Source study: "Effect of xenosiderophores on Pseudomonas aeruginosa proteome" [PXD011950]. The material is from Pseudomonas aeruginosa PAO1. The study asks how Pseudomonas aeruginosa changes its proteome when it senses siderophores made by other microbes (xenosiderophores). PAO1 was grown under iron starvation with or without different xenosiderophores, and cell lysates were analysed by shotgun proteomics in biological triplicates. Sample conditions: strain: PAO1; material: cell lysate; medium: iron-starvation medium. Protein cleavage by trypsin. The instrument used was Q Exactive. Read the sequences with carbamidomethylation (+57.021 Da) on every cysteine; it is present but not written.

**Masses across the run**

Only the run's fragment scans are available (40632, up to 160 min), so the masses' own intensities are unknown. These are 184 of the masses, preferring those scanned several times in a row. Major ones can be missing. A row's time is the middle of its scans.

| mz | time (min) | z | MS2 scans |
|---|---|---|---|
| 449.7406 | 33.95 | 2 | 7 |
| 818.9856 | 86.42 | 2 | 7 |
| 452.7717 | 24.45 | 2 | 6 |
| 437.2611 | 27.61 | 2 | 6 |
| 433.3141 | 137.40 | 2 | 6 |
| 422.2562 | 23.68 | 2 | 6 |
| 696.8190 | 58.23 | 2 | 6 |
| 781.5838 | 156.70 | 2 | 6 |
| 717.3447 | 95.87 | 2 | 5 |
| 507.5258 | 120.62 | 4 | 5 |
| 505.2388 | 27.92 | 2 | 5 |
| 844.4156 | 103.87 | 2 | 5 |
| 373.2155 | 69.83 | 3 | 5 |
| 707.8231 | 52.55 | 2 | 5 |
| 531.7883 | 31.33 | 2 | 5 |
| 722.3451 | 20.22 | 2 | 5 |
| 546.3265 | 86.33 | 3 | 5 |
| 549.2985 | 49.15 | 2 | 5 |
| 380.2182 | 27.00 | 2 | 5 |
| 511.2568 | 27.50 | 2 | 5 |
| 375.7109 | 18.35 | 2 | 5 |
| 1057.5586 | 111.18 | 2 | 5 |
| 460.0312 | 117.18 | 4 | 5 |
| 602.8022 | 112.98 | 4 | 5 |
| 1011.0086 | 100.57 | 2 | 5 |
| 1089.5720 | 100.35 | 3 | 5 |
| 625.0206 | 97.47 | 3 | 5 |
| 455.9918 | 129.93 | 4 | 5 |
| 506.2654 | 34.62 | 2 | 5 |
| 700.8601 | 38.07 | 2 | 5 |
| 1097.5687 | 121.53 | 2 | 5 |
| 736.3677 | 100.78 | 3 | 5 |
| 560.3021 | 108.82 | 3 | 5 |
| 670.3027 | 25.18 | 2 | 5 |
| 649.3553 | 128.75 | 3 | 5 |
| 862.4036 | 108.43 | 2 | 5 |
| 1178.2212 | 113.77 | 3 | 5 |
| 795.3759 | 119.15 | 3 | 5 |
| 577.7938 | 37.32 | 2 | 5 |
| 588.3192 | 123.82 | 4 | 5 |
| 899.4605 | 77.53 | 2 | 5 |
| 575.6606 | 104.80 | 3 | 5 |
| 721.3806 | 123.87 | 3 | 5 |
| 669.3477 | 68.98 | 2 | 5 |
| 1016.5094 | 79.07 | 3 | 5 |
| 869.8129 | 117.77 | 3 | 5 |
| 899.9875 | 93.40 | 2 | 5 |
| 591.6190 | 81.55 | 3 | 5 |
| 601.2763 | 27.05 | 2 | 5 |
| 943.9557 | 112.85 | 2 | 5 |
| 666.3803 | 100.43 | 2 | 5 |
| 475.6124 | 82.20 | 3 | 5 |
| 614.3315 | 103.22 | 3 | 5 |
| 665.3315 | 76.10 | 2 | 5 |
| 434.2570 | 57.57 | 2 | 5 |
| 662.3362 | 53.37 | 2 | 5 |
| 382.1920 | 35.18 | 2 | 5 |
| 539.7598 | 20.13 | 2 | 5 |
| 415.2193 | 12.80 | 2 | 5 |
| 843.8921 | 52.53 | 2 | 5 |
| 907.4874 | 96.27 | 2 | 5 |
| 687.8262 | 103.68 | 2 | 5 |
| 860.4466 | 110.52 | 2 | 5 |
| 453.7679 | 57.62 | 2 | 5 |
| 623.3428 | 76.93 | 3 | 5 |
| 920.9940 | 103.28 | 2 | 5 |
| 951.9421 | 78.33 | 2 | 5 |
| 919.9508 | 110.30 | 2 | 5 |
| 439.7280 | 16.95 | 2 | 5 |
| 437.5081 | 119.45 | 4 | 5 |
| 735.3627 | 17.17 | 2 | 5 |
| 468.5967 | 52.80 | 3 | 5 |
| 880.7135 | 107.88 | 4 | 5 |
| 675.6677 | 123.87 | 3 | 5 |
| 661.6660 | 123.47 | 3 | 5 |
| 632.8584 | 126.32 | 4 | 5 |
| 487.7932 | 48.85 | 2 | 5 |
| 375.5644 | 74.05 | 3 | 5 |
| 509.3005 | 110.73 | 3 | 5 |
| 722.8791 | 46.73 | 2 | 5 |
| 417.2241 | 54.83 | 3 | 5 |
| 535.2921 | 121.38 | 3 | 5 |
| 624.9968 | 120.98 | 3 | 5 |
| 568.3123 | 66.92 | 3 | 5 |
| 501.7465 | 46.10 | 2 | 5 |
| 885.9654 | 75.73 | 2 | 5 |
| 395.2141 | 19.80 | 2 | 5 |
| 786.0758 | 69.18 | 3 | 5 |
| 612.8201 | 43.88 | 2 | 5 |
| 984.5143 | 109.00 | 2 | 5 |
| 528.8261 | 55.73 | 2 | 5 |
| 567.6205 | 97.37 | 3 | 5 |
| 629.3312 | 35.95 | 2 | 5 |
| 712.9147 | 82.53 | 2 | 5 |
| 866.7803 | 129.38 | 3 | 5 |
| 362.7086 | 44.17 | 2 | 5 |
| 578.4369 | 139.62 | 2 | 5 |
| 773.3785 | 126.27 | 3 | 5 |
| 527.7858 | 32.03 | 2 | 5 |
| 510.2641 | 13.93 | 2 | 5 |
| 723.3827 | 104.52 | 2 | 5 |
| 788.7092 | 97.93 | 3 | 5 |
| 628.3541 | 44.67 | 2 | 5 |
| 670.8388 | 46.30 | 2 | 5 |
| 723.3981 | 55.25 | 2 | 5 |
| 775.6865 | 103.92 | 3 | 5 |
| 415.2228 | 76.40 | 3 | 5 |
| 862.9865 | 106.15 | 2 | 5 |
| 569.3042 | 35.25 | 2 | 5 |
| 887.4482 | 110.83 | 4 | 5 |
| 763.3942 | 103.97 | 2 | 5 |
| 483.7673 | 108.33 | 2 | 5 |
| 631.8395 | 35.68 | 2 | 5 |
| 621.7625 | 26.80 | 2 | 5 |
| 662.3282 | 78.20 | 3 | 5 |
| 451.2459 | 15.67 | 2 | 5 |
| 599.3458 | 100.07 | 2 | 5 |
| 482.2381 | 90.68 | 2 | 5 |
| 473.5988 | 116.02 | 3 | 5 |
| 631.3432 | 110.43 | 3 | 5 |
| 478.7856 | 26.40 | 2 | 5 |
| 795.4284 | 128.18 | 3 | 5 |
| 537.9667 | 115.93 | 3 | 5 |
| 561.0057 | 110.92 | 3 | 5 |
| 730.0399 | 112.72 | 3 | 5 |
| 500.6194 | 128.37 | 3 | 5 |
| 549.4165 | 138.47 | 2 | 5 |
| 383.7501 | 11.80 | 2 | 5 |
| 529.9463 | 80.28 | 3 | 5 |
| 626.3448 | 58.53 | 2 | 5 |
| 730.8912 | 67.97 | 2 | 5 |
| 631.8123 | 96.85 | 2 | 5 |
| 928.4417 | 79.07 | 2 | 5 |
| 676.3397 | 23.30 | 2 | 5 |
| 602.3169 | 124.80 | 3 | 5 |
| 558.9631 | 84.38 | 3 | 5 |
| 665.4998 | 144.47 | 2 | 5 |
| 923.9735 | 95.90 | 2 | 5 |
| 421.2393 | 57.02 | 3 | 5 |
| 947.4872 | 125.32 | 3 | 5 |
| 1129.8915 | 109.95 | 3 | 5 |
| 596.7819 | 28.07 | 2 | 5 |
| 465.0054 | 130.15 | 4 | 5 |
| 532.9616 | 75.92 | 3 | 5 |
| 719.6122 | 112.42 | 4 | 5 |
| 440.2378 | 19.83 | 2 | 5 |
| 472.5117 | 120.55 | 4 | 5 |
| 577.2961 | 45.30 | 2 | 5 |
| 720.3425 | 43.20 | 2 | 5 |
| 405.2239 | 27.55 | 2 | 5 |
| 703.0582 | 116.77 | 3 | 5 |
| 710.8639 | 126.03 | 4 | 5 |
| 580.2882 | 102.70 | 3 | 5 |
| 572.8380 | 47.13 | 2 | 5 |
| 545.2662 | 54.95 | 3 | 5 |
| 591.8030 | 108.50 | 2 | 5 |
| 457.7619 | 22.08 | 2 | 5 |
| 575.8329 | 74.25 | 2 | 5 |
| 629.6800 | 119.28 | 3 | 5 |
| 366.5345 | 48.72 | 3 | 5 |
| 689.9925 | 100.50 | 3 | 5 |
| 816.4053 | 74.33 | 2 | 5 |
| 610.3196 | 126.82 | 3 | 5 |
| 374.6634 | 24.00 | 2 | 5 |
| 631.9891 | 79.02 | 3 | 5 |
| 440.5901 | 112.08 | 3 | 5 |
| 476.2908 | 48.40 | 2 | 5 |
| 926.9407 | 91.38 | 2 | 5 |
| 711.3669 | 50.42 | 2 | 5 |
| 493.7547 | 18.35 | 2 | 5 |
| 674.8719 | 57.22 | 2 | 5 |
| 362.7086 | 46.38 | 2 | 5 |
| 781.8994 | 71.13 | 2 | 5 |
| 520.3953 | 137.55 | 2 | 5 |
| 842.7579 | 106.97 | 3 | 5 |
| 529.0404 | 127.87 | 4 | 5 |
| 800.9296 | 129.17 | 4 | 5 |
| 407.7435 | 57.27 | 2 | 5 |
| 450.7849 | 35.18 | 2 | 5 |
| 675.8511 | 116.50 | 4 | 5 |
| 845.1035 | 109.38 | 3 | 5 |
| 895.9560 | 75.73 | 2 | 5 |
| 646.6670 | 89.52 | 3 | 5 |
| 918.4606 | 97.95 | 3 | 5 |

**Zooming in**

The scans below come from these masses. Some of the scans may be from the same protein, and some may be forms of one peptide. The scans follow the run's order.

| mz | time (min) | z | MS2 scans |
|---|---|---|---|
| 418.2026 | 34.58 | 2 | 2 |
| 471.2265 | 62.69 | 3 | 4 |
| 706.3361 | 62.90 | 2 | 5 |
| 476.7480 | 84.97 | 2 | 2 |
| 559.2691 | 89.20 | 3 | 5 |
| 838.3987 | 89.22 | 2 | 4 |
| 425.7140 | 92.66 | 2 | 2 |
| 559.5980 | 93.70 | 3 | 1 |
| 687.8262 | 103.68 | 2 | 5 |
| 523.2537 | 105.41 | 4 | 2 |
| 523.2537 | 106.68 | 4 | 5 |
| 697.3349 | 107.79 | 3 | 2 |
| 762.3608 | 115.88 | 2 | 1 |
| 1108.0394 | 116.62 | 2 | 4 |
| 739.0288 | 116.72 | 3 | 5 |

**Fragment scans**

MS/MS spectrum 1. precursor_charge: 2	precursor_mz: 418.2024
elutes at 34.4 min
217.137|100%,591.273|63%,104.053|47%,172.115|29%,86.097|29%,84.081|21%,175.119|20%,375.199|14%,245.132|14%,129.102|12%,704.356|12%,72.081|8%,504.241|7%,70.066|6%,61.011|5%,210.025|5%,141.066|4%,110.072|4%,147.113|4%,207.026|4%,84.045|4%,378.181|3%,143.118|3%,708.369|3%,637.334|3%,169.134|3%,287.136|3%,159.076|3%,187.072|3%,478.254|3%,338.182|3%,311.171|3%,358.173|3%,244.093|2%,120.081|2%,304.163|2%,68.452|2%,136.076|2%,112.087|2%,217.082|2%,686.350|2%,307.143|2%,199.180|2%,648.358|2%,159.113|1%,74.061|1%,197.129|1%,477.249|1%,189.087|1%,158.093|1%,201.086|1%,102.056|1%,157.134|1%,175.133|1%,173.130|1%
What each peak is: 175.119 y1+, 304.163 y2+, 375.199 y3+, 504.241 y4+, 591.273 y5+, 704.356 y6+, 245.132 b2+, 158.093 y1-NH3+, 287.136 y2-NH3+, 358.173 y3-NH3+, 686.350 y6-H2O+, 217.137 a2+, 189.087 internal SE-CO, 201.086 internal EA, 217.082 internal SE, 84.045 Imm-E-H2O, 86.097 Imm-L/I, 102.056 Imm-E, 104.053 Imm-M, 112.087 Imm-R-NH3
Putative peptide: MLSEAER
Probability correct: 0.99
Also possible: none
Protein: PvdO (pvdO, Q9I185)

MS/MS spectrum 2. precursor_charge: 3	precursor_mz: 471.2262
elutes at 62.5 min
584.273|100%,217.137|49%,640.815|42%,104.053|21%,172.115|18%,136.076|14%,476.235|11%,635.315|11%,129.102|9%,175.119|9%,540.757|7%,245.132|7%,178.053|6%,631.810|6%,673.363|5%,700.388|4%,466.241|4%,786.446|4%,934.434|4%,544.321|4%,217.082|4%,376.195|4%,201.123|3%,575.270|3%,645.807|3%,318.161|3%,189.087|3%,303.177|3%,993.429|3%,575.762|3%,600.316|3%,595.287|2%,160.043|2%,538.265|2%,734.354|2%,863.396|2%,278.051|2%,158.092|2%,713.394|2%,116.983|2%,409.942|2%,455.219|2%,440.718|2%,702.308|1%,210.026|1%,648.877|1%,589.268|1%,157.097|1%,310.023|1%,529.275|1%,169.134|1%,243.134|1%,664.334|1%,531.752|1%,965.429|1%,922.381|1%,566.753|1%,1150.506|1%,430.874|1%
What each peak is: 175.119 y1+, 303.177 y3+, 466.241 y4+, 595.287 y5+, 376.195 y6++, 440.718 y7++, 476.235 y8++, 540.757 y9++, 584.273 y10++, 640.815 y11++, 245.132 b2+, 158.092 y1-NH3+, 734.354 y6-NH3+, 863.396 y7-NH3+, 934.434 y8-NH3+, 531.752 y9-H2O++, 1150.506 y10-NH3+, 575.270 y10-H2O++, 575.762 y10-NH3++, 631.810 y11-H2O++, 217.137 a2+, 189.087 internal SE-CO, 201.123 internal LS, 217.082 internal SE, 104.053 Imm-M, 136.076 Imm-Y
Putative peptide: MLSEAEREYGAR
Probability correct: 0.99
Also possible: none
Protein: PvdO (pvdO, Q9I185)

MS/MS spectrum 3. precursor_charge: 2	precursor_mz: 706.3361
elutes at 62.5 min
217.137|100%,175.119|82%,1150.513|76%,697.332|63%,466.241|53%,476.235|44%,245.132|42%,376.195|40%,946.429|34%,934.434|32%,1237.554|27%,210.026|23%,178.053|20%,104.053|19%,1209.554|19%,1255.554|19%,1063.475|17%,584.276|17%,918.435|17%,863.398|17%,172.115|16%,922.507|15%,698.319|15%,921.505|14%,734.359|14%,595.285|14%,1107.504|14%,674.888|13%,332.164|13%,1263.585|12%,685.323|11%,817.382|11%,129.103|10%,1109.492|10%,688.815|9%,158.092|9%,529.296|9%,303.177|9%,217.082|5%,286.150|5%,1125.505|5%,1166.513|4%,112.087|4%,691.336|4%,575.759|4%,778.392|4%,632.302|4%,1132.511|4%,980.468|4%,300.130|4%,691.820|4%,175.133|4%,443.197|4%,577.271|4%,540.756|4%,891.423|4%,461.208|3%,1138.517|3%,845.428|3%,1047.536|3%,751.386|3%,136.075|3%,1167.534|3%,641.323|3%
The same neutral mass as scan 2, at another charge and at about the same time. Recurring here: that scan's y1+, y3+, y4+, y5+, y6++, y8++, y9++ and y10++.
What each peak is: 175.119 y1+, 303.177 y3+, 466.241 y4+, 595.285 y5+, 751.386 y6+, 376.195 y6++, 476.235 y8++, 540.756 y9++, 1167.534 y10+, 584.276 y10++, 245.132 b2+, 332.164 b3+, 461.208 b4+, 817.382 b7+, 946.429 b8+, 1109.492 b9+, 1166.513 b10+, 1237.554 b11+, 158.092 y1-NH3+, 286.150 y3-NH3+, 577.271 y5-H2O+, 734.359 y6-NH3+, 863.398 y7-NH3+, 934.434 y8-NH3+, 1063.475 y9-NH3+, 1150.513 y10-NH3+, 575.759 y10-NH3++, 1263.585 y11-NH3+, 632.302 y11-NH3++, 443.197 b4-H2O+, 217.137 a2+, 918.435 a8+, 1138.517 a10+, 1209.554 a11+, 697.332 parent-H2O++, 217.082 internal SE, 104.053 Imm-M, 112.087 Imm-R-NH3, 136.075 Imm-Y
Putative peptide: MLSEAEREYGAR
Probability correct: 0.99
Also possible: none
Protein: PvdO (pvdO, Q9I185)

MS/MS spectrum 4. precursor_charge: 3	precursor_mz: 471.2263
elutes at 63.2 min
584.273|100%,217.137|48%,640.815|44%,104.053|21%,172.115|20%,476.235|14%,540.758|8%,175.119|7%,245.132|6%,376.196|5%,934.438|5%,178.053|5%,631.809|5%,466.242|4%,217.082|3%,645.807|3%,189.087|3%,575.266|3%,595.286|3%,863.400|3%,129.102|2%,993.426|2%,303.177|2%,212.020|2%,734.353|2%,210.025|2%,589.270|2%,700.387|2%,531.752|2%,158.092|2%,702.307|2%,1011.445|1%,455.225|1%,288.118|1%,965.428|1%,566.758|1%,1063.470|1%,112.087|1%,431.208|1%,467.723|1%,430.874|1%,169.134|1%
Same precursor as scan 2. Recurring here: that scan's y3+, y4+, y5+, y6++, y8++, y9++, y10++ and y11++.
What each peak is: 175.119 y1+, 303.177 y3+, 466.242 y4+, 595.286 y5+, 376.196 y6++, 476.235 y8++, 540.758 y9++, 584.273 y10++, 640.815 y11++, 245.132 b2+, 158.092 y1-NH3+, 734.353 y6-NH3+, 863.400 y7-NH3+, 934.438 y8-NH3+, 467.723 y8-NH3++, 531.752 y9-H2O++, 575.266 y10-H2O++, 631.809 y11-H2O++, 217.137 a2+, 189.087 internal SE-CO, 217.082 internal SE, 288.118 internal SEA, 104.053 Imm-M, 112.087 Imm-R-NH3
Putative peptide: MLSEAEREYGAR
Probability correct: 0.99
Also possible: none
Protein: PvdO (pvdO, Q9I185)

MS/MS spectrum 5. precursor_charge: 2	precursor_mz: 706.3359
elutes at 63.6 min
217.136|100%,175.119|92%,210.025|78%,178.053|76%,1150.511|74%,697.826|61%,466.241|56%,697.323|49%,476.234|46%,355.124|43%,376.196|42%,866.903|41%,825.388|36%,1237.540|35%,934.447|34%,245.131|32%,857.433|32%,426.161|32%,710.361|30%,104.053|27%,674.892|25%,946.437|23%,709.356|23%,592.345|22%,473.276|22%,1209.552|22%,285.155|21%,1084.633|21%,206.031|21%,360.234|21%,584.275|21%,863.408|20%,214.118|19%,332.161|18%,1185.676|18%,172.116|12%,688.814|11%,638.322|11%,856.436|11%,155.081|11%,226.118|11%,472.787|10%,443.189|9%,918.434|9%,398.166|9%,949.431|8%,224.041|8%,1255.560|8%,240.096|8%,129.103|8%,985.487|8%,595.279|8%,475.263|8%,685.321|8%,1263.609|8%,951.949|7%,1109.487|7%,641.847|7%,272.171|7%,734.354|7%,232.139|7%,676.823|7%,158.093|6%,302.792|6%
The same neutral mass as scan 4, in a different charge state and at about the same time. The peaks in common include scan 4's b2+, y1+, y4+, y5+, y6++, y8++ and y10++.
What each peak is: 175.119 y1+, 466.241 y4+, 595.279 y5+, 376.196 y6++, 476.234 y8++, 584.275 y10++, 245.131 b2+, 332.161 b3+, 946.437 b8+, 1109.487 b9+, 1237.540 b11+, 158.093 y1-NH3+, 734.354 y6-NH3+, 863.408 y7-NH3+, 934.447 y8-NH3+, 1150.511 y10-NH3+, 1263.609 y11-NH3+, 443.189 b4-H2O+, 217.136 a2+, 918.434 a8+, 1209.552 a11+, 697.323 parent-H2O++, 697.826 parent-NH3++, 104.053 Imm-M
Putative peptide: MLSEAEREYGAR
Probability correct: 0.99
Also possible: none
Protein: PvdO (pvdO, Q9I185)

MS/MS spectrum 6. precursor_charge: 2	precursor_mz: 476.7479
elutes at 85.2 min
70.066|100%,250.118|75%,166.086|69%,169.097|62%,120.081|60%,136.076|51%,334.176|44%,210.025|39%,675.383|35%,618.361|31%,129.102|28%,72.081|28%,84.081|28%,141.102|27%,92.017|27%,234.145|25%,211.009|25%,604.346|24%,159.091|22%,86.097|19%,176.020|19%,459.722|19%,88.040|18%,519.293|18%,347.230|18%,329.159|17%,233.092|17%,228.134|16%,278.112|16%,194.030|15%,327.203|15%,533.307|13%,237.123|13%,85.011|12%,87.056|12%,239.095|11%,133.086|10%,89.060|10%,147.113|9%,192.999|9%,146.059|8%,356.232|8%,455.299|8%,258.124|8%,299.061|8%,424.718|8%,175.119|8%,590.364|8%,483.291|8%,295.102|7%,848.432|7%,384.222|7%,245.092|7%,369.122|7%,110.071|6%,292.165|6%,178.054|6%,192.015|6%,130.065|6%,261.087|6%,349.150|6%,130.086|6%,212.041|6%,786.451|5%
What each peak is: 147.113 y1+, 234.145 y2+, 347.230 y3+, 533.307 y4+, 604.346 y5+, 675.383 y6+, 278.112 b2+, 349.150 b3+, 129.102 y1-H2O+, 130.086 y1-NH3+, 261.087 b2-NH3+, 87.056 a1+, 250.118 a2+, 329.159 internal AAW, 84.081 Imm-K-NH3, 86.097 Imm-L/I, 136.076 Imm-Y, 159.091 Imm-W
Putative peptide: NYAAWLSK
Probability correct: 0.99
Also possible: none
Protein: PvdO (pvdO, Q9I185)
Apparently also in the isolation window: YKGAVVPAF [z=2] - 166.086 y1+, 237.123 y2+, 292.165 b2+, 334.176 y3+, 519.293 b5+, 618.361 b6+, 786.451 b8+

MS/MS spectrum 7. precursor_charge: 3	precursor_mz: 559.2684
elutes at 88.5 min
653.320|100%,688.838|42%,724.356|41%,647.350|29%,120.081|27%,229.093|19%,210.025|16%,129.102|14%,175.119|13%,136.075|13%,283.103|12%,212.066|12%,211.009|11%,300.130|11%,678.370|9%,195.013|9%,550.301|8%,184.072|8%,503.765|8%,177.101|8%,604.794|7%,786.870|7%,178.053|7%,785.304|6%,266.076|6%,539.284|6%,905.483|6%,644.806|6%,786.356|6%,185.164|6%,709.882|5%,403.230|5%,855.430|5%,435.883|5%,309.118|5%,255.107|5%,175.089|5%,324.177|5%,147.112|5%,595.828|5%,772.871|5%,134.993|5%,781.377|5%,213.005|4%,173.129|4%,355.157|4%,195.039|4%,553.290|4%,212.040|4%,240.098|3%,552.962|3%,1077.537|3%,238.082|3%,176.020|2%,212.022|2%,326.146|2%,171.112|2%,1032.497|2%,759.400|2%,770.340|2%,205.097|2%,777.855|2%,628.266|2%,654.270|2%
What each peak is: 175.119 y1+, 678.370 y5+, 503.765 y8++, 604.794 y10++, 653.320 y11++, 688.838 y12++, 724.356 y13++, 781.377 y14++, 229.093 b2+, 300.130 b3+, 644.806 y11-NH3++, 772.871 y14-NH3++, 212.066 b2-NH3+, 283.103 b3-NH3+, 171.112 internal IG, 177.101 internal GF-CO, 205.097 internal GF, 628.266 internal PSDRGD, 120.081 Imm-F
Putative peptide: NNAAPSDRGDWIGFR
Probability correct: 0.99
Also possible: none
Protein: PvdO (pvdO, Q9I185)

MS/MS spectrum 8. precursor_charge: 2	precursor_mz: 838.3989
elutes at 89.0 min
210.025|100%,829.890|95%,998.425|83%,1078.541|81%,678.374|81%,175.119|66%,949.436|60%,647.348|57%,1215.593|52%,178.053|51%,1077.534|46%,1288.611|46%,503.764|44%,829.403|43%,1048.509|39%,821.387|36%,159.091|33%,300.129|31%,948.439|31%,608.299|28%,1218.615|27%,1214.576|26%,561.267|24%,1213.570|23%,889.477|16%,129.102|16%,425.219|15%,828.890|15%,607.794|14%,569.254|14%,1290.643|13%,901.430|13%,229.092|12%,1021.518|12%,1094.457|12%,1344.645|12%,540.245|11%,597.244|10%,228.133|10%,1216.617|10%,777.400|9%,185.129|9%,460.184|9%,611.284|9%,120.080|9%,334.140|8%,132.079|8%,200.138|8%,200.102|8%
Same neutral mass as scan 7, at another charge. The peaks in common include that scan's b2+, b3+, y1+, y5+ and y8++.
What each peak is: 175.119 y1+, 678.374 y5+, 503.764 y8++, 229.092 b2+, 300.129 b3+, 998.425 b10+, 1288.611 y11-NH3+, 829.890 parent-NH3++, 120.080 Imm-F, 159.091 Imm-W
Putative peptide: NNAAPSDRGDWIGFR
Probability correct: 0.90
Also possible: none
Protein: PvdO (pvdO, Q9I185)

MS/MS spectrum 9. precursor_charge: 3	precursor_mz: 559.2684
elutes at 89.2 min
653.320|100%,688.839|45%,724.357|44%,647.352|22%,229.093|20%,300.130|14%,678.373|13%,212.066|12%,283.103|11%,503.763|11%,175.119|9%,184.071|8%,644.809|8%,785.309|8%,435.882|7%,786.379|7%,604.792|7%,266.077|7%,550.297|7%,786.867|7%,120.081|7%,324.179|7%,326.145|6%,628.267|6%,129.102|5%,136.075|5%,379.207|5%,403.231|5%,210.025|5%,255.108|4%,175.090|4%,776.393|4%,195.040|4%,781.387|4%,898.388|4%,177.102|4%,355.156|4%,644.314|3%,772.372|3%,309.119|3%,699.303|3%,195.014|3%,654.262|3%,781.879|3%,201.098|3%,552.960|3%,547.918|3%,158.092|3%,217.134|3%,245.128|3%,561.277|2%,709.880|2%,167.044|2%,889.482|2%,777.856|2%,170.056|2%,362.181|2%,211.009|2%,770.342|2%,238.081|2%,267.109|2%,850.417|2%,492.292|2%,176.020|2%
The same precursor as scan 7. The peaks in common include scan 7's b3+, y1+, y5+, y8++, y10++, y11++, y12++ and y13++.
What each peak is: 175.119 y1+, 379.207 y3+, 492.292 y4+, 678.373 y5+, 850.417 y7+, 503.763 y8++, 561.277 y9++, 604.792 y10++, 653.320 y11++, 688.839 y12++, 724.357 y13++, 229.093 b2+, 300.130 b3+, 158.092 y1-NH3+, 362.181 y3-NH3+, 644.314 y11-H2O++, 644.809 y11-NH3++, 772.372 y14-H2O++, 212.066 b2-NH3+, 283.103 b3-NH3+, 201.098 a2+, 628.267 internal PSDRGD, 120.081 Imm-F
Putative peptide: NNAAPSDRGDWIGFR
Probability correct: 0.99
Also possible: none
Protein: PvdO (pvdO, Q9I185)

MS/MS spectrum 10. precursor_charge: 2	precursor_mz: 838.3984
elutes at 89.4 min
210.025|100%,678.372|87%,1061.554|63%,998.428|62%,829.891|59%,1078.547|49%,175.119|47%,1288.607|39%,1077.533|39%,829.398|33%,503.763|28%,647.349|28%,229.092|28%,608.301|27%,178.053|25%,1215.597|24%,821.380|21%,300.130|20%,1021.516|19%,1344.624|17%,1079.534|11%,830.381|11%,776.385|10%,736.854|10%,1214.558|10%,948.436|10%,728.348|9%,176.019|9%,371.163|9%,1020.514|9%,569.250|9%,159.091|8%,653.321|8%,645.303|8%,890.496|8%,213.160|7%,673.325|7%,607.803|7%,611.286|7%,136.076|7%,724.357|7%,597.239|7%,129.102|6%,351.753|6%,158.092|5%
Same precursor as scan 8 and at about the same time. Shared peaks include scan 8's b2+, b3+, b10+, y1+, y5+ and y8++.
What each peak is: 175.119 y1+, 678.372 y5+, 503.763 y8++, 653.321 y11++, 724.357 y13++, 229.092 b2+, 300.130 b3+, 371.163 b4+, 998.428 b10+, 158.092 y1-NH3+, 1288.607 y11-NH3+, 829.398 parent-H2O++, 829.891 parent-NH3++, 159.091 Imm-W
Putative peptide: NNAAPSDRGDWIGFR
Probability correct: 0.90
Also possible: none
Protein: PvdO (pvdO, Q9I185)

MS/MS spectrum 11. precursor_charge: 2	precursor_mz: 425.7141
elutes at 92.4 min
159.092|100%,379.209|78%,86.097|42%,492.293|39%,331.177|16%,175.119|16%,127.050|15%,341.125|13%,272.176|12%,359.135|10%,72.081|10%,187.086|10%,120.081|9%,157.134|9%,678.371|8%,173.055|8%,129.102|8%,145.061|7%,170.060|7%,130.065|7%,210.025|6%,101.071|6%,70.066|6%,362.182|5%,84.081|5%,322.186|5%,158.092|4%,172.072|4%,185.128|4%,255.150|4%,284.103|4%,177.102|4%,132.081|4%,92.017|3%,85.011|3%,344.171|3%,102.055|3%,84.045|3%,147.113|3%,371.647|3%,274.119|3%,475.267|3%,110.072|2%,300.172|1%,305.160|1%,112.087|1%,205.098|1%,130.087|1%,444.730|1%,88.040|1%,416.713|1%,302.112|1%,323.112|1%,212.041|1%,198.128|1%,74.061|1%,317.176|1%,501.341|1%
Compared with scan 10, the neutral mass is about 825.37 Da lighter. The peaks in common include scan 10's y1+ and y5+. Moved by the same mass: scan 10's b10+ to 173.055 (b2+ here).
What each peak is: 175.119 y1+, 322.186 y2+, 379.209 y3+, 492.293 y4+, 678.371 y5+, 173.055 b2+, 359.135 b3+, 158.092 y1-NH3+, 305.160 y2-NH3+, 362.182 y3-NH3+, 475.267 y4-NH3+, 331.177 y5-NH3++, 341.125 b3-H2O+, 145.061 a2+, 416.713 parent-H2O++, 177.102 internal GF-CO, 205.098 internal GF, 272.176 internal WI-CO, 274.119 internal DW-CO, 300.172 internal WI, 302.112 internal DW, 86.097 Imm-L/I, 88.040 Imm-D, 112.087 Imm-R-NH3, 120.081 Imm-F, 159.092 Imm-W
Putative peptide: GDWIGFR
Probability correct: 0.99
Also possible: none
Protein: PvdO (pvdO, Q9I185)

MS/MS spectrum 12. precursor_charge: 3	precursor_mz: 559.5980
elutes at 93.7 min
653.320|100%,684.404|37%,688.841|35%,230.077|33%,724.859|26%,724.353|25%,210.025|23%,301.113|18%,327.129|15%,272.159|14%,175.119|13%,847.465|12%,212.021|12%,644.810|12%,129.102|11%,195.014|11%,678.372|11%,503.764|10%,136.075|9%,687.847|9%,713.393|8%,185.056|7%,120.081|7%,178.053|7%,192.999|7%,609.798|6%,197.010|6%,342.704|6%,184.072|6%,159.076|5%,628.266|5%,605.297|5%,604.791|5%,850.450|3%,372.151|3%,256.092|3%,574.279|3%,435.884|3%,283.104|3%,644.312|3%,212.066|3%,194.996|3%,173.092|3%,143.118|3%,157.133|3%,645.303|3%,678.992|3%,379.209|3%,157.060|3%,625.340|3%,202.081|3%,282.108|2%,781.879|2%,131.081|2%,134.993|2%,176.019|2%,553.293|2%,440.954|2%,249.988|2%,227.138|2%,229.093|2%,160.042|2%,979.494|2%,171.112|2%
Compared with scan 7, this peptide measures about 0.99 Da heavier. Recurring here: that scan's y1+, y5+, y8++, y10++, y11++, y12++ and y13++. Moved by the same mass: that scan's b2+ to 230.077, b3+ to 301.113.
What each peak is: 175.119 y1+, 379.209 y3+, 678.372 y5+, 503.764 y8++, 604.791 y10++, 653.320 y11++, 688.841 y12++, 724.353 y13++, 230.077 b2+, 301.113 b3+, 372.151 b4+, 644.312 y11-H2O++, 644.810 y11-NH3++, 212.066 b2-H2O+, 283.104 b3-H2O+, 202.081 a2+, 143.118 internal IG-CO, 171.112 internal IG, 628.266 internal PSDRGD, 120.081 Imm-F, 605.297 y10++ iso1, 724.859 y13++ iso1
Putative peptide: NN[Deamidated]AAPSDRGDWIGFR
Probability correct: 0.60
Also possible: N[Deamidated]NAAPSDRGDWIGFR (confidence 0.35)
Protein: PvdO (pvdO, Q9I185)

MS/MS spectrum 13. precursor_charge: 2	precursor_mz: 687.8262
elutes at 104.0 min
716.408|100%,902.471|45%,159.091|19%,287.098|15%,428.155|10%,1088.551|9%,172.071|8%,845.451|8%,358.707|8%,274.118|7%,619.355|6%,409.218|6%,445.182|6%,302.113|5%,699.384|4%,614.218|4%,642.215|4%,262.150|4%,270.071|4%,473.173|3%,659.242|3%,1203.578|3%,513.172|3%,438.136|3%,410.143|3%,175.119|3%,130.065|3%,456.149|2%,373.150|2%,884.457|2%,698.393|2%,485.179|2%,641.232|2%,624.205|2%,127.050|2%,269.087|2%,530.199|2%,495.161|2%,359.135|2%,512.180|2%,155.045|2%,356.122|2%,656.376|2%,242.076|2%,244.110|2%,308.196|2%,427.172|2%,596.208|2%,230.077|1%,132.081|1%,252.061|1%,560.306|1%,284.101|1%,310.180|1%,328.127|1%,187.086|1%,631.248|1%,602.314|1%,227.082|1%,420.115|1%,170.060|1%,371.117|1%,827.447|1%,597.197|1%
What each peak is: 175.119 y1+, 262.150 y2+, 409.218 y3+, 619.355 y5+, 716.408 y6+, 358.707 y6++, 845.451 y7+, 902.471 y8+, 1088.551 y9+, 1203.578 y10+, 172.071 b2+, 287.098 b3+, 473.173 b4+, 530.199 b5+, 659.242 b6+, 698.393 y6-H2O+, 699.384 y6-NH3+, 827.447 y7-H2O+, 884.457 y8-H2O+, 155.045 b2-NH3+, 269.087 b3-H2O+, 270.071 b3-NH3+, 456.149 b4-NH3+, 513.172 b5-NH3+, 641.232 b6-H2O+, 642.215 b6-NH3+, 445.182 a4+, 631.248 a6+, 230.077 internal ND, 244.110 internal WG, 274.118 internal DW-CO, 302.113 internal DW, 308.196 internal PPI, 359.135 internal DWG, 373.150 internal WGE, 159.091 Imm-W
Putative peptide: GNDWGEPPIFSR
Probability correct: 0.99
Also possible: none
Protein: PvdO (pvdO, Q9I185)

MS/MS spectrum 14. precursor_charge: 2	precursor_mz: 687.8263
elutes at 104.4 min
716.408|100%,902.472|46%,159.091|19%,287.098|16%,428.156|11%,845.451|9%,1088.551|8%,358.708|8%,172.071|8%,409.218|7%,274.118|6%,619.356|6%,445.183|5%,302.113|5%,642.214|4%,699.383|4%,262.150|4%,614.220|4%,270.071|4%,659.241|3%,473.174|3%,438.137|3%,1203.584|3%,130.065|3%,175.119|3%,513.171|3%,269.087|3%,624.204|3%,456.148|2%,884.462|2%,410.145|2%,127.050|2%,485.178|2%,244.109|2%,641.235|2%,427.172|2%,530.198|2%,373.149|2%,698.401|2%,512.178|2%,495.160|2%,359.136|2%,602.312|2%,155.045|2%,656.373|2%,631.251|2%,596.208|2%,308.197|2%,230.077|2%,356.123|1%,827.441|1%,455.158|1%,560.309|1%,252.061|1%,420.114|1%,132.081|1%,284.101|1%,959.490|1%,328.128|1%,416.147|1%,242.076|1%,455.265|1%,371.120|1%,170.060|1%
Same precursor as scan 13 and at about the same time. The peaks in common include that scan's y3+, y5+, y6+, y6++, y7+, y8+, y9+ and y10+.
What each peak is: 175.119 y1+, 262.150 y2+, 409.218 y3+, 619.356 y5+, 716.408 y6+, 358.708 y6++, 845.451 y7+, 902.472 y8+, 1088.551 y9+, 1203.584 y10+, 172.071 b2+, 287.098 b3+, 473.174 b4+, 530.198 b5+, 659.241 b6+, 698.401 y6-H2O+, 699.383 y6-NH3+, 827.441 y7-H2O+, 884.462 y8-H2O+, 155.045 b2-NH3+, 269.087 b3-H2O+, 270.071 b3-NH3+, 456.148 b4-NH3+, 513.171 b5-NH3+, 641.235 b6-H2O+, 642.214 b6-NH3+, 445.183 a4+, 631.251 a6+, 230.077 internal ND, 244.109 internal WG, 274.118 internal DW-CO, 302.113 internal DW, 308.197 internal PPI, 359.136 internal DWG, 373.149 internal WGE, 455.265 internal PPIF, 159.091 Imm-W
Putative peptide: GNDWGEPPIFSR
Probability correct: 0.99
Also possible: none
Protein: PvdO (pvdO, Q9I185)

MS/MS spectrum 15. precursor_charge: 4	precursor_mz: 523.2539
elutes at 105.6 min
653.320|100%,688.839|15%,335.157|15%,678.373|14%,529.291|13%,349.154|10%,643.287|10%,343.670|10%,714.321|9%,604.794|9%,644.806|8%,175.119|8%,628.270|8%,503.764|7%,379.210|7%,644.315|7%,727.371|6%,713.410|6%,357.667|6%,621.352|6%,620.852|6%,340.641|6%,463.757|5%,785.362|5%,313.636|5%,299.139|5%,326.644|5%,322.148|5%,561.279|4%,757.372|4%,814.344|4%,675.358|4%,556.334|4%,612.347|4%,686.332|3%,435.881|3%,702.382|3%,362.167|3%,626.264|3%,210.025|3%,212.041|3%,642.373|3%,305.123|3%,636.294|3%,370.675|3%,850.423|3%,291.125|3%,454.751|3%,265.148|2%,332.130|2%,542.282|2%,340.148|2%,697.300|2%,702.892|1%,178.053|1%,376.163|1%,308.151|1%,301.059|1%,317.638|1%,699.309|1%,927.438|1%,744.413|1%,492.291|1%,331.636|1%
Against scan 7, this peptide measures about 414.20 Da heavier. Shared peaks include that scan's y1+, y5+, y8++, y10++, y11++ and y12++. Moved by the same mass: that scan's b2+ to 643.287 (b6+ here), b3+ to 714.321 (b7+ here).
What each peak is: 175.119 y1+, 379.210 y3+, 492.291 y4+, 678.373 y5+, 850.423 y7+, 503.764 y8++, 561.279 y9++, 604.794 y10++, 653.320 y11++, 435.881 y11+++, 688.839 y12++, 643.287 b6+, 322.148 b6++, 714.321 b7+, 357.667 b7++, 785.362 b8+, 644.315 y11-H2O++, 644.806 y11-NH3++, 626.264 b6-NH3+, 313.636 b6-NH3++, 697.300 b7-NH3+, 349.154 b7-NH3++, 686.332 a7+, 757.372 a8+, 628.270 internal PSDRGD
Putative peptide: SGNRNNAAPSDRGDWIGFR
Probability correct: 0.99
Also possible: none
Protein: PvdO (pvdO, Q9I185)

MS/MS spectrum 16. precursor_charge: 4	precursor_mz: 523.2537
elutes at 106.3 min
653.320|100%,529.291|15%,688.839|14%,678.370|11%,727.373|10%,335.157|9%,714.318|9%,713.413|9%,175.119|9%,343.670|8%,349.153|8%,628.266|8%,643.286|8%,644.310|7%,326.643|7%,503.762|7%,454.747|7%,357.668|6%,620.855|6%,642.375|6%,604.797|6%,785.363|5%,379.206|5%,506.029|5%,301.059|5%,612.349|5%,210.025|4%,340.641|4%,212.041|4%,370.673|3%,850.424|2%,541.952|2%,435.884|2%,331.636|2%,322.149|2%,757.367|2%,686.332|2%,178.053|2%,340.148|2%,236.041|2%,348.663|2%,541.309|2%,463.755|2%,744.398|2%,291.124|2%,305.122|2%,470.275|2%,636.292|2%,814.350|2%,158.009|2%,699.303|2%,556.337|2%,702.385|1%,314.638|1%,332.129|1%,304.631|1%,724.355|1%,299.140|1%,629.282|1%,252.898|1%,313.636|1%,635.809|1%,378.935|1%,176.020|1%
Same precursor as scan 15. Recurring here: that scan's y3+, y5+, y7+, y8++, y10++, y11++, y11+++ and y12++.
What each peak is: 175.119 y1+, 379.206 y3+, 678.370 y5+, 850.424 y7+, 503.762 y8++, 604.797 y10++, 653.320 y11++, 435.884 y11+++, 688.839 y12++, 724.355 y13++, 643.286 b6+, 322.149 b6++, 714.318 b7+, 357.668 b7++, 785.363 b8+, 644.310 y11-H2O++, 313.636 b6-NH3++, 348.663 b7-H2O++, 349.153 b7-NH3++, 686.332 a7+, 757.367 a8+, 628.266 internal PSDRGD
Putative peptide: SGNRNNAAPSDRGDWIGFR
Probability correct: 0.99
Also possible: none
Protein: PvdO (pvdO, Q9I185)

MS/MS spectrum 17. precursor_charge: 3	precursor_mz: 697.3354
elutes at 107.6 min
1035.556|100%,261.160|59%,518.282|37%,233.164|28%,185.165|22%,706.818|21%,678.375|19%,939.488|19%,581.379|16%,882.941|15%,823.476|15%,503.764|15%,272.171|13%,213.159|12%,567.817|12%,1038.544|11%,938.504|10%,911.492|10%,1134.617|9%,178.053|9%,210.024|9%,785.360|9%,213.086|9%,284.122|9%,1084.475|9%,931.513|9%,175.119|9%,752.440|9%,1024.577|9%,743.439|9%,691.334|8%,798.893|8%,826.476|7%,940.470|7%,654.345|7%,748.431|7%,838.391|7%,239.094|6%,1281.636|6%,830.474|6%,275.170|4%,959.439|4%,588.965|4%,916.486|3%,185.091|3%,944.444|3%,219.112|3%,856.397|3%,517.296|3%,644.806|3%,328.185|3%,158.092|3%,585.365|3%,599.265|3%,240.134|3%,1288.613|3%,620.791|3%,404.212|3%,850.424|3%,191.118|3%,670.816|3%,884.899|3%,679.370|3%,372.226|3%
The same neutral mass as scan 16, in a different charge state. Shared peaks include scan 16's b8+, y1+, y5+, y7+ and y8++.
What each peak is: 175.119 y1+, 678.375 y5+, 850.424 y7+, 503.764 y8++, 838.391 y15++, 785.360 b8+, 1084.475 b11+, 620.791 b12++, 706.818 b14++, 856.397 b16++, 884.899 b17++, 158.092 y1-NH3+, 1288.613 y11-NH3+, 644.806 y11-NH3++, 691.334 parent-H2O+++
Putative peptide: SGNRNNAAPSDRGDWIGFR
Probability correct: 0.90
Also possible: none
Protein: PvdO (pvdO, Q9I185)

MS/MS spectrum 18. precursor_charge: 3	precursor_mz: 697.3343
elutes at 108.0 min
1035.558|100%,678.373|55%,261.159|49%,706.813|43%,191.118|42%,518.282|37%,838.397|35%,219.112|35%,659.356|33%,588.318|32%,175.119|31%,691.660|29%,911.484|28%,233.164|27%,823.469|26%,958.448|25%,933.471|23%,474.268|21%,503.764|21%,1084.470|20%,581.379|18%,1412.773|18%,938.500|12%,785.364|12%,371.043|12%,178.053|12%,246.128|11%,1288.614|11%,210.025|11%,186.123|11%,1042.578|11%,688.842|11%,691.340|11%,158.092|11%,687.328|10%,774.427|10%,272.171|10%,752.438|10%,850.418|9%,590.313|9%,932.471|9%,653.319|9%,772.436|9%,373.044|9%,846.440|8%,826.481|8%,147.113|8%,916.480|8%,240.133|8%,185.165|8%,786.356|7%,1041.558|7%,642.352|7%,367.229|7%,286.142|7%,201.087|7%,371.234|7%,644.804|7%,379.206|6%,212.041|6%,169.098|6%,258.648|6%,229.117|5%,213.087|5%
Same precursor as scan 17 and at about the same time. Shared peaks include that scan's b8+, b11+, b14++, y1+, y5+, y7+, y8++ and y15++.
What each peak is: 175.119 y1+, 379.206 y3+, 678.373 y5+, 850.418 y7+, 503.764 y8++, 653.319 y11++, 688.842 y12++, 838.397 y15++, 785.364 b8+, 1084.470 b11+, 706.813 b14++, 958.448 b18++, 158.092 y1-NH3+, 1288.614 y11-NH3+, 644.804 y11-NH3++, 691.340 parent-H2O+++, 691.660 parent-NH3+++, 240.133 internal AAP
Putative peptide: SGNRNNAAPSDRGDWIGFR
Probability correct: 0.90
Also possible: none
Protein: PvdO (pvdO, Q9I185)
Apparently also in the isolation window: AFAEAGKPVGLICIAPAMAAK [z=3] - 147.113 y1+, 219.112 b2+, 588.318 y6+, 659.356 y7+, 772.436 y8+, 932.471 y9+

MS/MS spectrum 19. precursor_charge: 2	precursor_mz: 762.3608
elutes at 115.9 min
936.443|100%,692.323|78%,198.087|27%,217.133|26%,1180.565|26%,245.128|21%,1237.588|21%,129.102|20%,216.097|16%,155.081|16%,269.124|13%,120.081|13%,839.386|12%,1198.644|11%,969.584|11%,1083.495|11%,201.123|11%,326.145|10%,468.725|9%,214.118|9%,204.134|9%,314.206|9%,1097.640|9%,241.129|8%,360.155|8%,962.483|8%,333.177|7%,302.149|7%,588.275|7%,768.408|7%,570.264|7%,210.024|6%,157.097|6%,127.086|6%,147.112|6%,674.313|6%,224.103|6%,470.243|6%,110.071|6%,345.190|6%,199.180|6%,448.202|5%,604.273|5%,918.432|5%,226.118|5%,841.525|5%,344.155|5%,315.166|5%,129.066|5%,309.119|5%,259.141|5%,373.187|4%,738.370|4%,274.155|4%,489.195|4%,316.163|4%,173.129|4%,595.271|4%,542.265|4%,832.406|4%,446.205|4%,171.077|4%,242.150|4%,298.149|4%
What each peak is: 147.112 y1+, 204.134 y2+, 333.177 y3+, 448.202 y4+, 595.271 y5+, 692.323 y6+, 839.386 y7+, 936.443 y8+, 468.725 y8++, 1180.565 y10+, 1237.588 y11+, 129.066 b2+, 216.097 b3+, 344.155 b5+, 588.275 b7+, 129.102 y1-H2O+, 315.166 y3-H2O+, 674.313 y6-H2O+, 918.432 y8-H2O+, 198.087 b3-H2O+, 269.124 b4-H2O+, 326.145 b5-H2O+, 570.264 b7-H2O+, 316.163 a5+, 127.086 internal GP-CO, 155.081 internal GP, 217.133 internal PF-CO, 226.118 internal AGP, 245.128 internal PF, 302.149 internal GPF, 360.155 internal PFD, 373.187 internal AGPF, 489.195 internal PFDE, 604.273 internal PFPFD, 120.081 Imm-F
Putative peptide: AGSAGPFPFPFDEGK
Probability correct: 0.99
Also possible: none
Protein: PvdO (pvdO, Q9I185)

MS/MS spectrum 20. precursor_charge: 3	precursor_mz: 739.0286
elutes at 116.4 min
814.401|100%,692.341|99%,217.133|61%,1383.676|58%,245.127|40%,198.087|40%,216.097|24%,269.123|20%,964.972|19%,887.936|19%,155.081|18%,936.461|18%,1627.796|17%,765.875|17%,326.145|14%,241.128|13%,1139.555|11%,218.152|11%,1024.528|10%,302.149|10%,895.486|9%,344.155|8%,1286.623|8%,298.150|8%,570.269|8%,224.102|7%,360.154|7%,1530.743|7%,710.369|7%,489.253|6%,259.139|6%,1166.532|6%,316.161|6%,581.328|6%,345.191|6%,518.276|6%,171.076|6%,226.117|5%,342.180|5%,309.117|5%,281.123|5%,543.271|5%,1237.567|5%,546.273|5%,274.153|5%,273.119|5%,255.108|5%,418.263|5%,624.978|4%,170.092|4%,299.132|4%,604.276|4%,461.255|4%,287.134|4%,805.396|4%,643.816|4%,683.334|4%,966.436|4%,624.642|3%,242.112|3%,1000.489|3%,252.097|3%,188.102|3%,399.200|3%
Relative to scan 19, this peptide measures about 691.36 Da heavier. Recurring here: that scan's b3+ and b5+. Moved by the same mass: that scan's y2+ to 895.486 (y8+ here), y3+ to 1024.528 (y9+ here), y4+ to 1139.555 (y10+ here), y5+ to 1286.623 (y11+ here), y6+ to 1383.676 (y12+ here).
What each peak is: 218.152 y2+, 418.263 y4+, 581.328 y5+, 710.369 y6+, 895.486 y8+, 1024.528 y9+, 1139.555 y10+, 1286.623 y11+, 643.816 y11++, 1383.676 y12+, 692.341 y12++, 1530.743 y13+, 765.875 y13++, 1627.796 y14+, 814.401 y14++, 887.936 y15++, 936.461 y16++, 964.972 y17++, 1000.489 y18++, 216.097 b3+, 287.134 b4+, 344.155 b5+, 683.334 y12-H2O++, 805.396 y14-H2O++, 198.087 b3-H2O+, 269.123 b4-H2O+, 326.145 b5-H2O+, 570.269 b7-H2O+, 188.102 a3+, 259.139 a4+, 316.161 a5+, 155.081 internal GP, 217.133 internal PF-CO, 226.117 internal AGP, 245.127 internal PF, 273.119 internal GSAG, 302.149 internal GPF, 342.180 internal PFP, 360.154 internal PFD, 399.200 internal GPFP, 604.276 internal PFPFD
Putative peptide: AGSAGPFPFPFDEGKEYSIAK
Probability correct: 0.99
Also possible: none
Protein: PvdO (pvdO, Q9I185)

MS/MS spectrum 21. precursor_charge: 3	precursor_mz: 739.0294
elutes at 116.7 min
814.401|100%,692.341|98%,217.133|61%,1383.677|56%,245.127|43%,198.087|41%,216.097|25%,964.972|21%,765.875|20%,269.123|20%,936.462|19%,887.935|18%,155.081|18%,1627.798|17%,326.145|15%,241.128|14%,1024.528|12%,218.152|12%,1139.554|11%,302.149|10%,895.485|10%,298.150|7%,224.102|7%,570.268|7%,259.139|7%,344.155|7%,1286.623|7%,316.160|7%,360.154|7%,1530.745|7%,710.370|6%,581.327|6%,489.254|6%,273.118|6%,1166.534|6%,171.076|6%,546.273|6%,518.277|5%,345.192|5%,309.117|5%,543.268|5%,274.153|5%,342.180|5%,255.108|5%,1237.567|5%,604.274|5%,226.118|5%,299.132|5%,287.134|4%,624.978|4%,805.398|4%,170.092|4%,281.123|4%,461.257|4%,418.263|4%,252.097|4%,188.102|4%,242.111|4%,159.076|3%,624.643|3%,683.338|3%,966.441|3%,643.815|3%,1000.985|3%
Same precursor as scan 20 and at about the same time. Shared peaks include that scan's y12++, y13+, y13++, y14+, y14++, y15++, y16++ and y17++.
What each peak is: 218.152 y2+, 418.263 y4+, 581.327 y5+, 710.370 y6+, 895.485 y8+, 1024.528 y9+, 1139.554 y10+, 1286.623 y11+, 643.815 y11++, 1383.677 y12+, 692.341 y12++, 1530.745 y13+, 765.875 y13++, 1627.798 y14+, 814.401 y14++, 887.935 y15++, 936.462 y16++, 964.972 y17++, 216.097 b3+, 287.134 b4+, 344.155 b5+, 683.338 y12-H2O++, 805.398 y14-H2O++, 198.087 b3-H2O+, 269.123 b4-H2O+, 326.145 b5-H2O+, 570.268 b7-H2O+, 188.102 a3+, 259.139 a4+, 316.160 a5+, 155.081 internal GP, 159.076 internal SA, 217.133 internal PF-CO, 226.118 internal AGP, 245.127 internal PF, 273.118 internal GSAG, 302.149 internal GPF, 342.180 internal PFP, 360.154 internal PFD, 604.274 internal PFPFD
Putative peptide: AGSAGPFPFPFDEGKEYSIAK
Probability correct: 0.99
Also possible: none
Protein: PvdO (pvdO, Q9I185)

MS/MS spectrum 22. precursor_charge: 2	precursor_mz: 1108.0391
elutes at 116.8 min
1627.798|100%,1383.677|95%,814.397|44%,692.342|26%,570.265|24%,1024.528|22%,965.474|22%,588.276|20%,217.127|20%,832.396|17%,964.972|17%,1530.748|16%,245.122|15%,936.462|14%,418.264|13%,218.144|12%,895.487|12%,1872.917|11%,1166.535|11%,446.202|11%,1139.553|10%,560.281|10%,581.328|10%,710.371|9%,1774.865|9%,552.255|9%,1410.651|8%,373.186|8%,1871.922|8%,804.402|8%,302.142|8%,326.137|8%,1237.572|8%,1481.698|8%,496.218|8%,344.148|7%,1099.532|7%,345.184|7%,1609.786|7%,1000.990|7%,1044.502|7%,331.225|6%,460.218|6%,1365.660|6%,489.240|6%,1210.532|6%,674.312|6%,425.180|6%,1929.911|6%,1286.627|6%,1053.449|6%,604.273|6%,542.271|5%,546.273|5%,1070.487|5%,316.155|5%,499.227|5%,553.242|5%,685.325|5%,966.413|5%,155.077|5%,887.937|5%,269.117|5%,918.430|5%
The same neutral mass as scan 20, at another charge and at about the same time. Shared peaks include scan 20's y12+, y12++, y13+, y14+, y14++, y15++, y16++ and y17++.
What each peak is: 418.264 y4+, 581.328 y5+, 710.371 y6+, 895.487 y8+, 1024.528 y9+, 1139.553 y10+, 1286.627 y11+, 1383.677 y12+, 692.342 y12++, 1530.748 y13+, 1627.798 y14+, 814.397 y14++, 1774.865 y15+, 887.937 y15++, 1871.922 y16+, 936.462 y16++, 964.972 y17++, 588.276 b7+, 685.325 b8+, 832.396 b9+, 1365.660 y12-H2O+, 1609.786 y14-H2O+, 570.265 b7-H2O+, 560.281 a7+, 804.402 a9+, 1099.532 parent-NH3++, 373.186 internal AGPF, 604.273 internal PFPFD, 674.312 internal PFDEGK, 965.474 y17++ iso1, 1872.917 y16+ iso1
Putative peptide: AGSAGPFPFPFDEGKEYSIAK
Probability correct: 0.99
Also possible: none
Protein: PvdO (pvdO, Q9I185)

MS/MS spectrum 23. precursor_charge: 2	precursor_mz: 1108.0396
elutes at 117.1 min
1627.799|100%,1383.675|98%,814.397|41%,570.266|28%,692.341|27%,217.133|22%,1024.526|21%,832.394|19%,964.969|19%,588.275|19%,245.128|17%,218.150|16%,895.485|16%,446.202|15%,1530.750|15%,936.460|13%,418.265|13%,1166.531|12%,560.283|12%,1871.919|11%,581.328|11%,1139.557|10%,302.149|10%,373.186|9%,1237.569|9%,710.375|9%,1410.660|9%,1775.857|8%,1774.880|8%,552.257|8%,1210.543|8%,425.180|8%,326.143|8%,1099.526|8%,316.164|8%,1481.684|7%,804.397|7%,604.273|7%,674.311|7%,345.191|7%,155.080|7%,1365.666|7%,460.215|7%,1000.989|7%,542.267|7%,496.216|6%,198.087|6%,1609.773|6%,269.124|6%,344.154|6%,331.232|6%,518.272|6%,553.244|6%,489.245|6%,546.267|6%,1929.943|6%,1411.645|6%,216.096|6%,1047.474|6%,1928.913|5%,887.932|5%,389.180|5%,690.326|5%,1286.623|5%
Same neutral mass as scan 20, at another charge. Recurring here: scan 20's y12+, y12++, y13+, y14+, y14++, y15++, y16++ and y17++.
What each peak is: 218.150 y2+, 331.232 y3+, 418.265 y4+, 581.328 y5+, 710.375 y6+, 895.485 y8+, 1024.526 y9+, 1139.557 y10+, 1286.623 y11+, 1383.675 y12+, 692.341 y12++, 1530.750 y13+, 1627.799 y14+, 814.397 y14++, 1774.880 y15+, 887.932 y15++, 1871.919 y16+, 936.460 y16++, 1928.913 y17+, 964.969 y17++, 216.096 b3+, 344.154 b5+, 588.275 b7+, 832.394 b9+, 1365.666 y12-H2O+, 1609.773 y14-H2O+, 198.087 b3-H2O+, 269.124 b4-H2O+, 326.143 b5-H2O+, 570.266 b7-H2O+, 560.283 a7+, 804.397 a9+, 1099.526 parent-NH3++, 155.080 internal GP, 217.133 internal PF-CO, 245.128 internal PF, 302.149 internal GPF, 373.186 internal AGPF, 489.245 internal PFPF, 604.273 internal PFPFD, 674.311 internal PFDEGK
Putative peptide: AGSAGPFPFPFDEGKEYSIAK
Probability correct: 0.99
Also possible: none
Protein: PvdO (pvdO, Q9I185)

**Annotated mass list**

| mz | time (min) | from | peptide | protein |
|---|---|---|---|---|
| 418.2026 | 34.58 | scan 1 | MLSEAER | pvdO |
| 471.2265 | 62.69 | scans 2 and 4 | MLSEAEREYGAR | pvdO |
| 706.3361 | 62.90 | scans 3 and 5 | MLSEAEREYGAR | pvdO |
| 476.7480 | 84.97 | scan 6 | NYAAWLSK | pvdO |
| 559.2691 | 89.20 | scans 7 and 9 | NNAAPSDRGDWIGFR | pvdO |
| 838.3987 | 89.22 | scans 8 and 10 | NNAAPSDRGDWIGFR | pvdO |
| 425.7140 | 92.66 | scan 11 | GDWIGFR | pvdO |
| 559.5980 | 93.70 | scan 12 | NN[Deamidated]AAPSDRGDWIGFR (site uncertain) | pvdO |
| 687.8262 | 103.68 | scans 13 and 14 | GNDWGEPPIFSR | pvdO |
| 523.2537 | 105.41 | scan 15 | SGNRNNAAPSDRGDWIGFR | pvdO |
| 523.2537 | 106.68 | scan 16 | SGNRNNAAPSDRGDWIGFR | pvdO |
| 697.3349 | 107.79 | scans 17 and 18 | SGNRNNAAPSDRGDWIGFR | pvdO |
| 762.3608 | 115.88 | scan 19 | AGSAGPFPFPFDEGK | pvdO |
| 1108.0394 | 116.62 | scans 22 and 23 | AGSAGPFPFPFDEGKEYSIAK | pvdO |
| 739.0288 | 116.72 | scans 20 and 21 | AGSAGPFPFPFDEGKEYSIAK | pvdO |

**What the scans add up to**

- Scans 1, 2, 3, 4, 5, 6, 7, 8, 9, 10, 11, 12, 13, 14, 15, 16, 17, 18, 19, 20, 21, 22 and 23: 9 peptides of PvdO (pvdO, Q9I185). These scans cover residues 134-141, 149-181 and 249-279 of its 284 residues.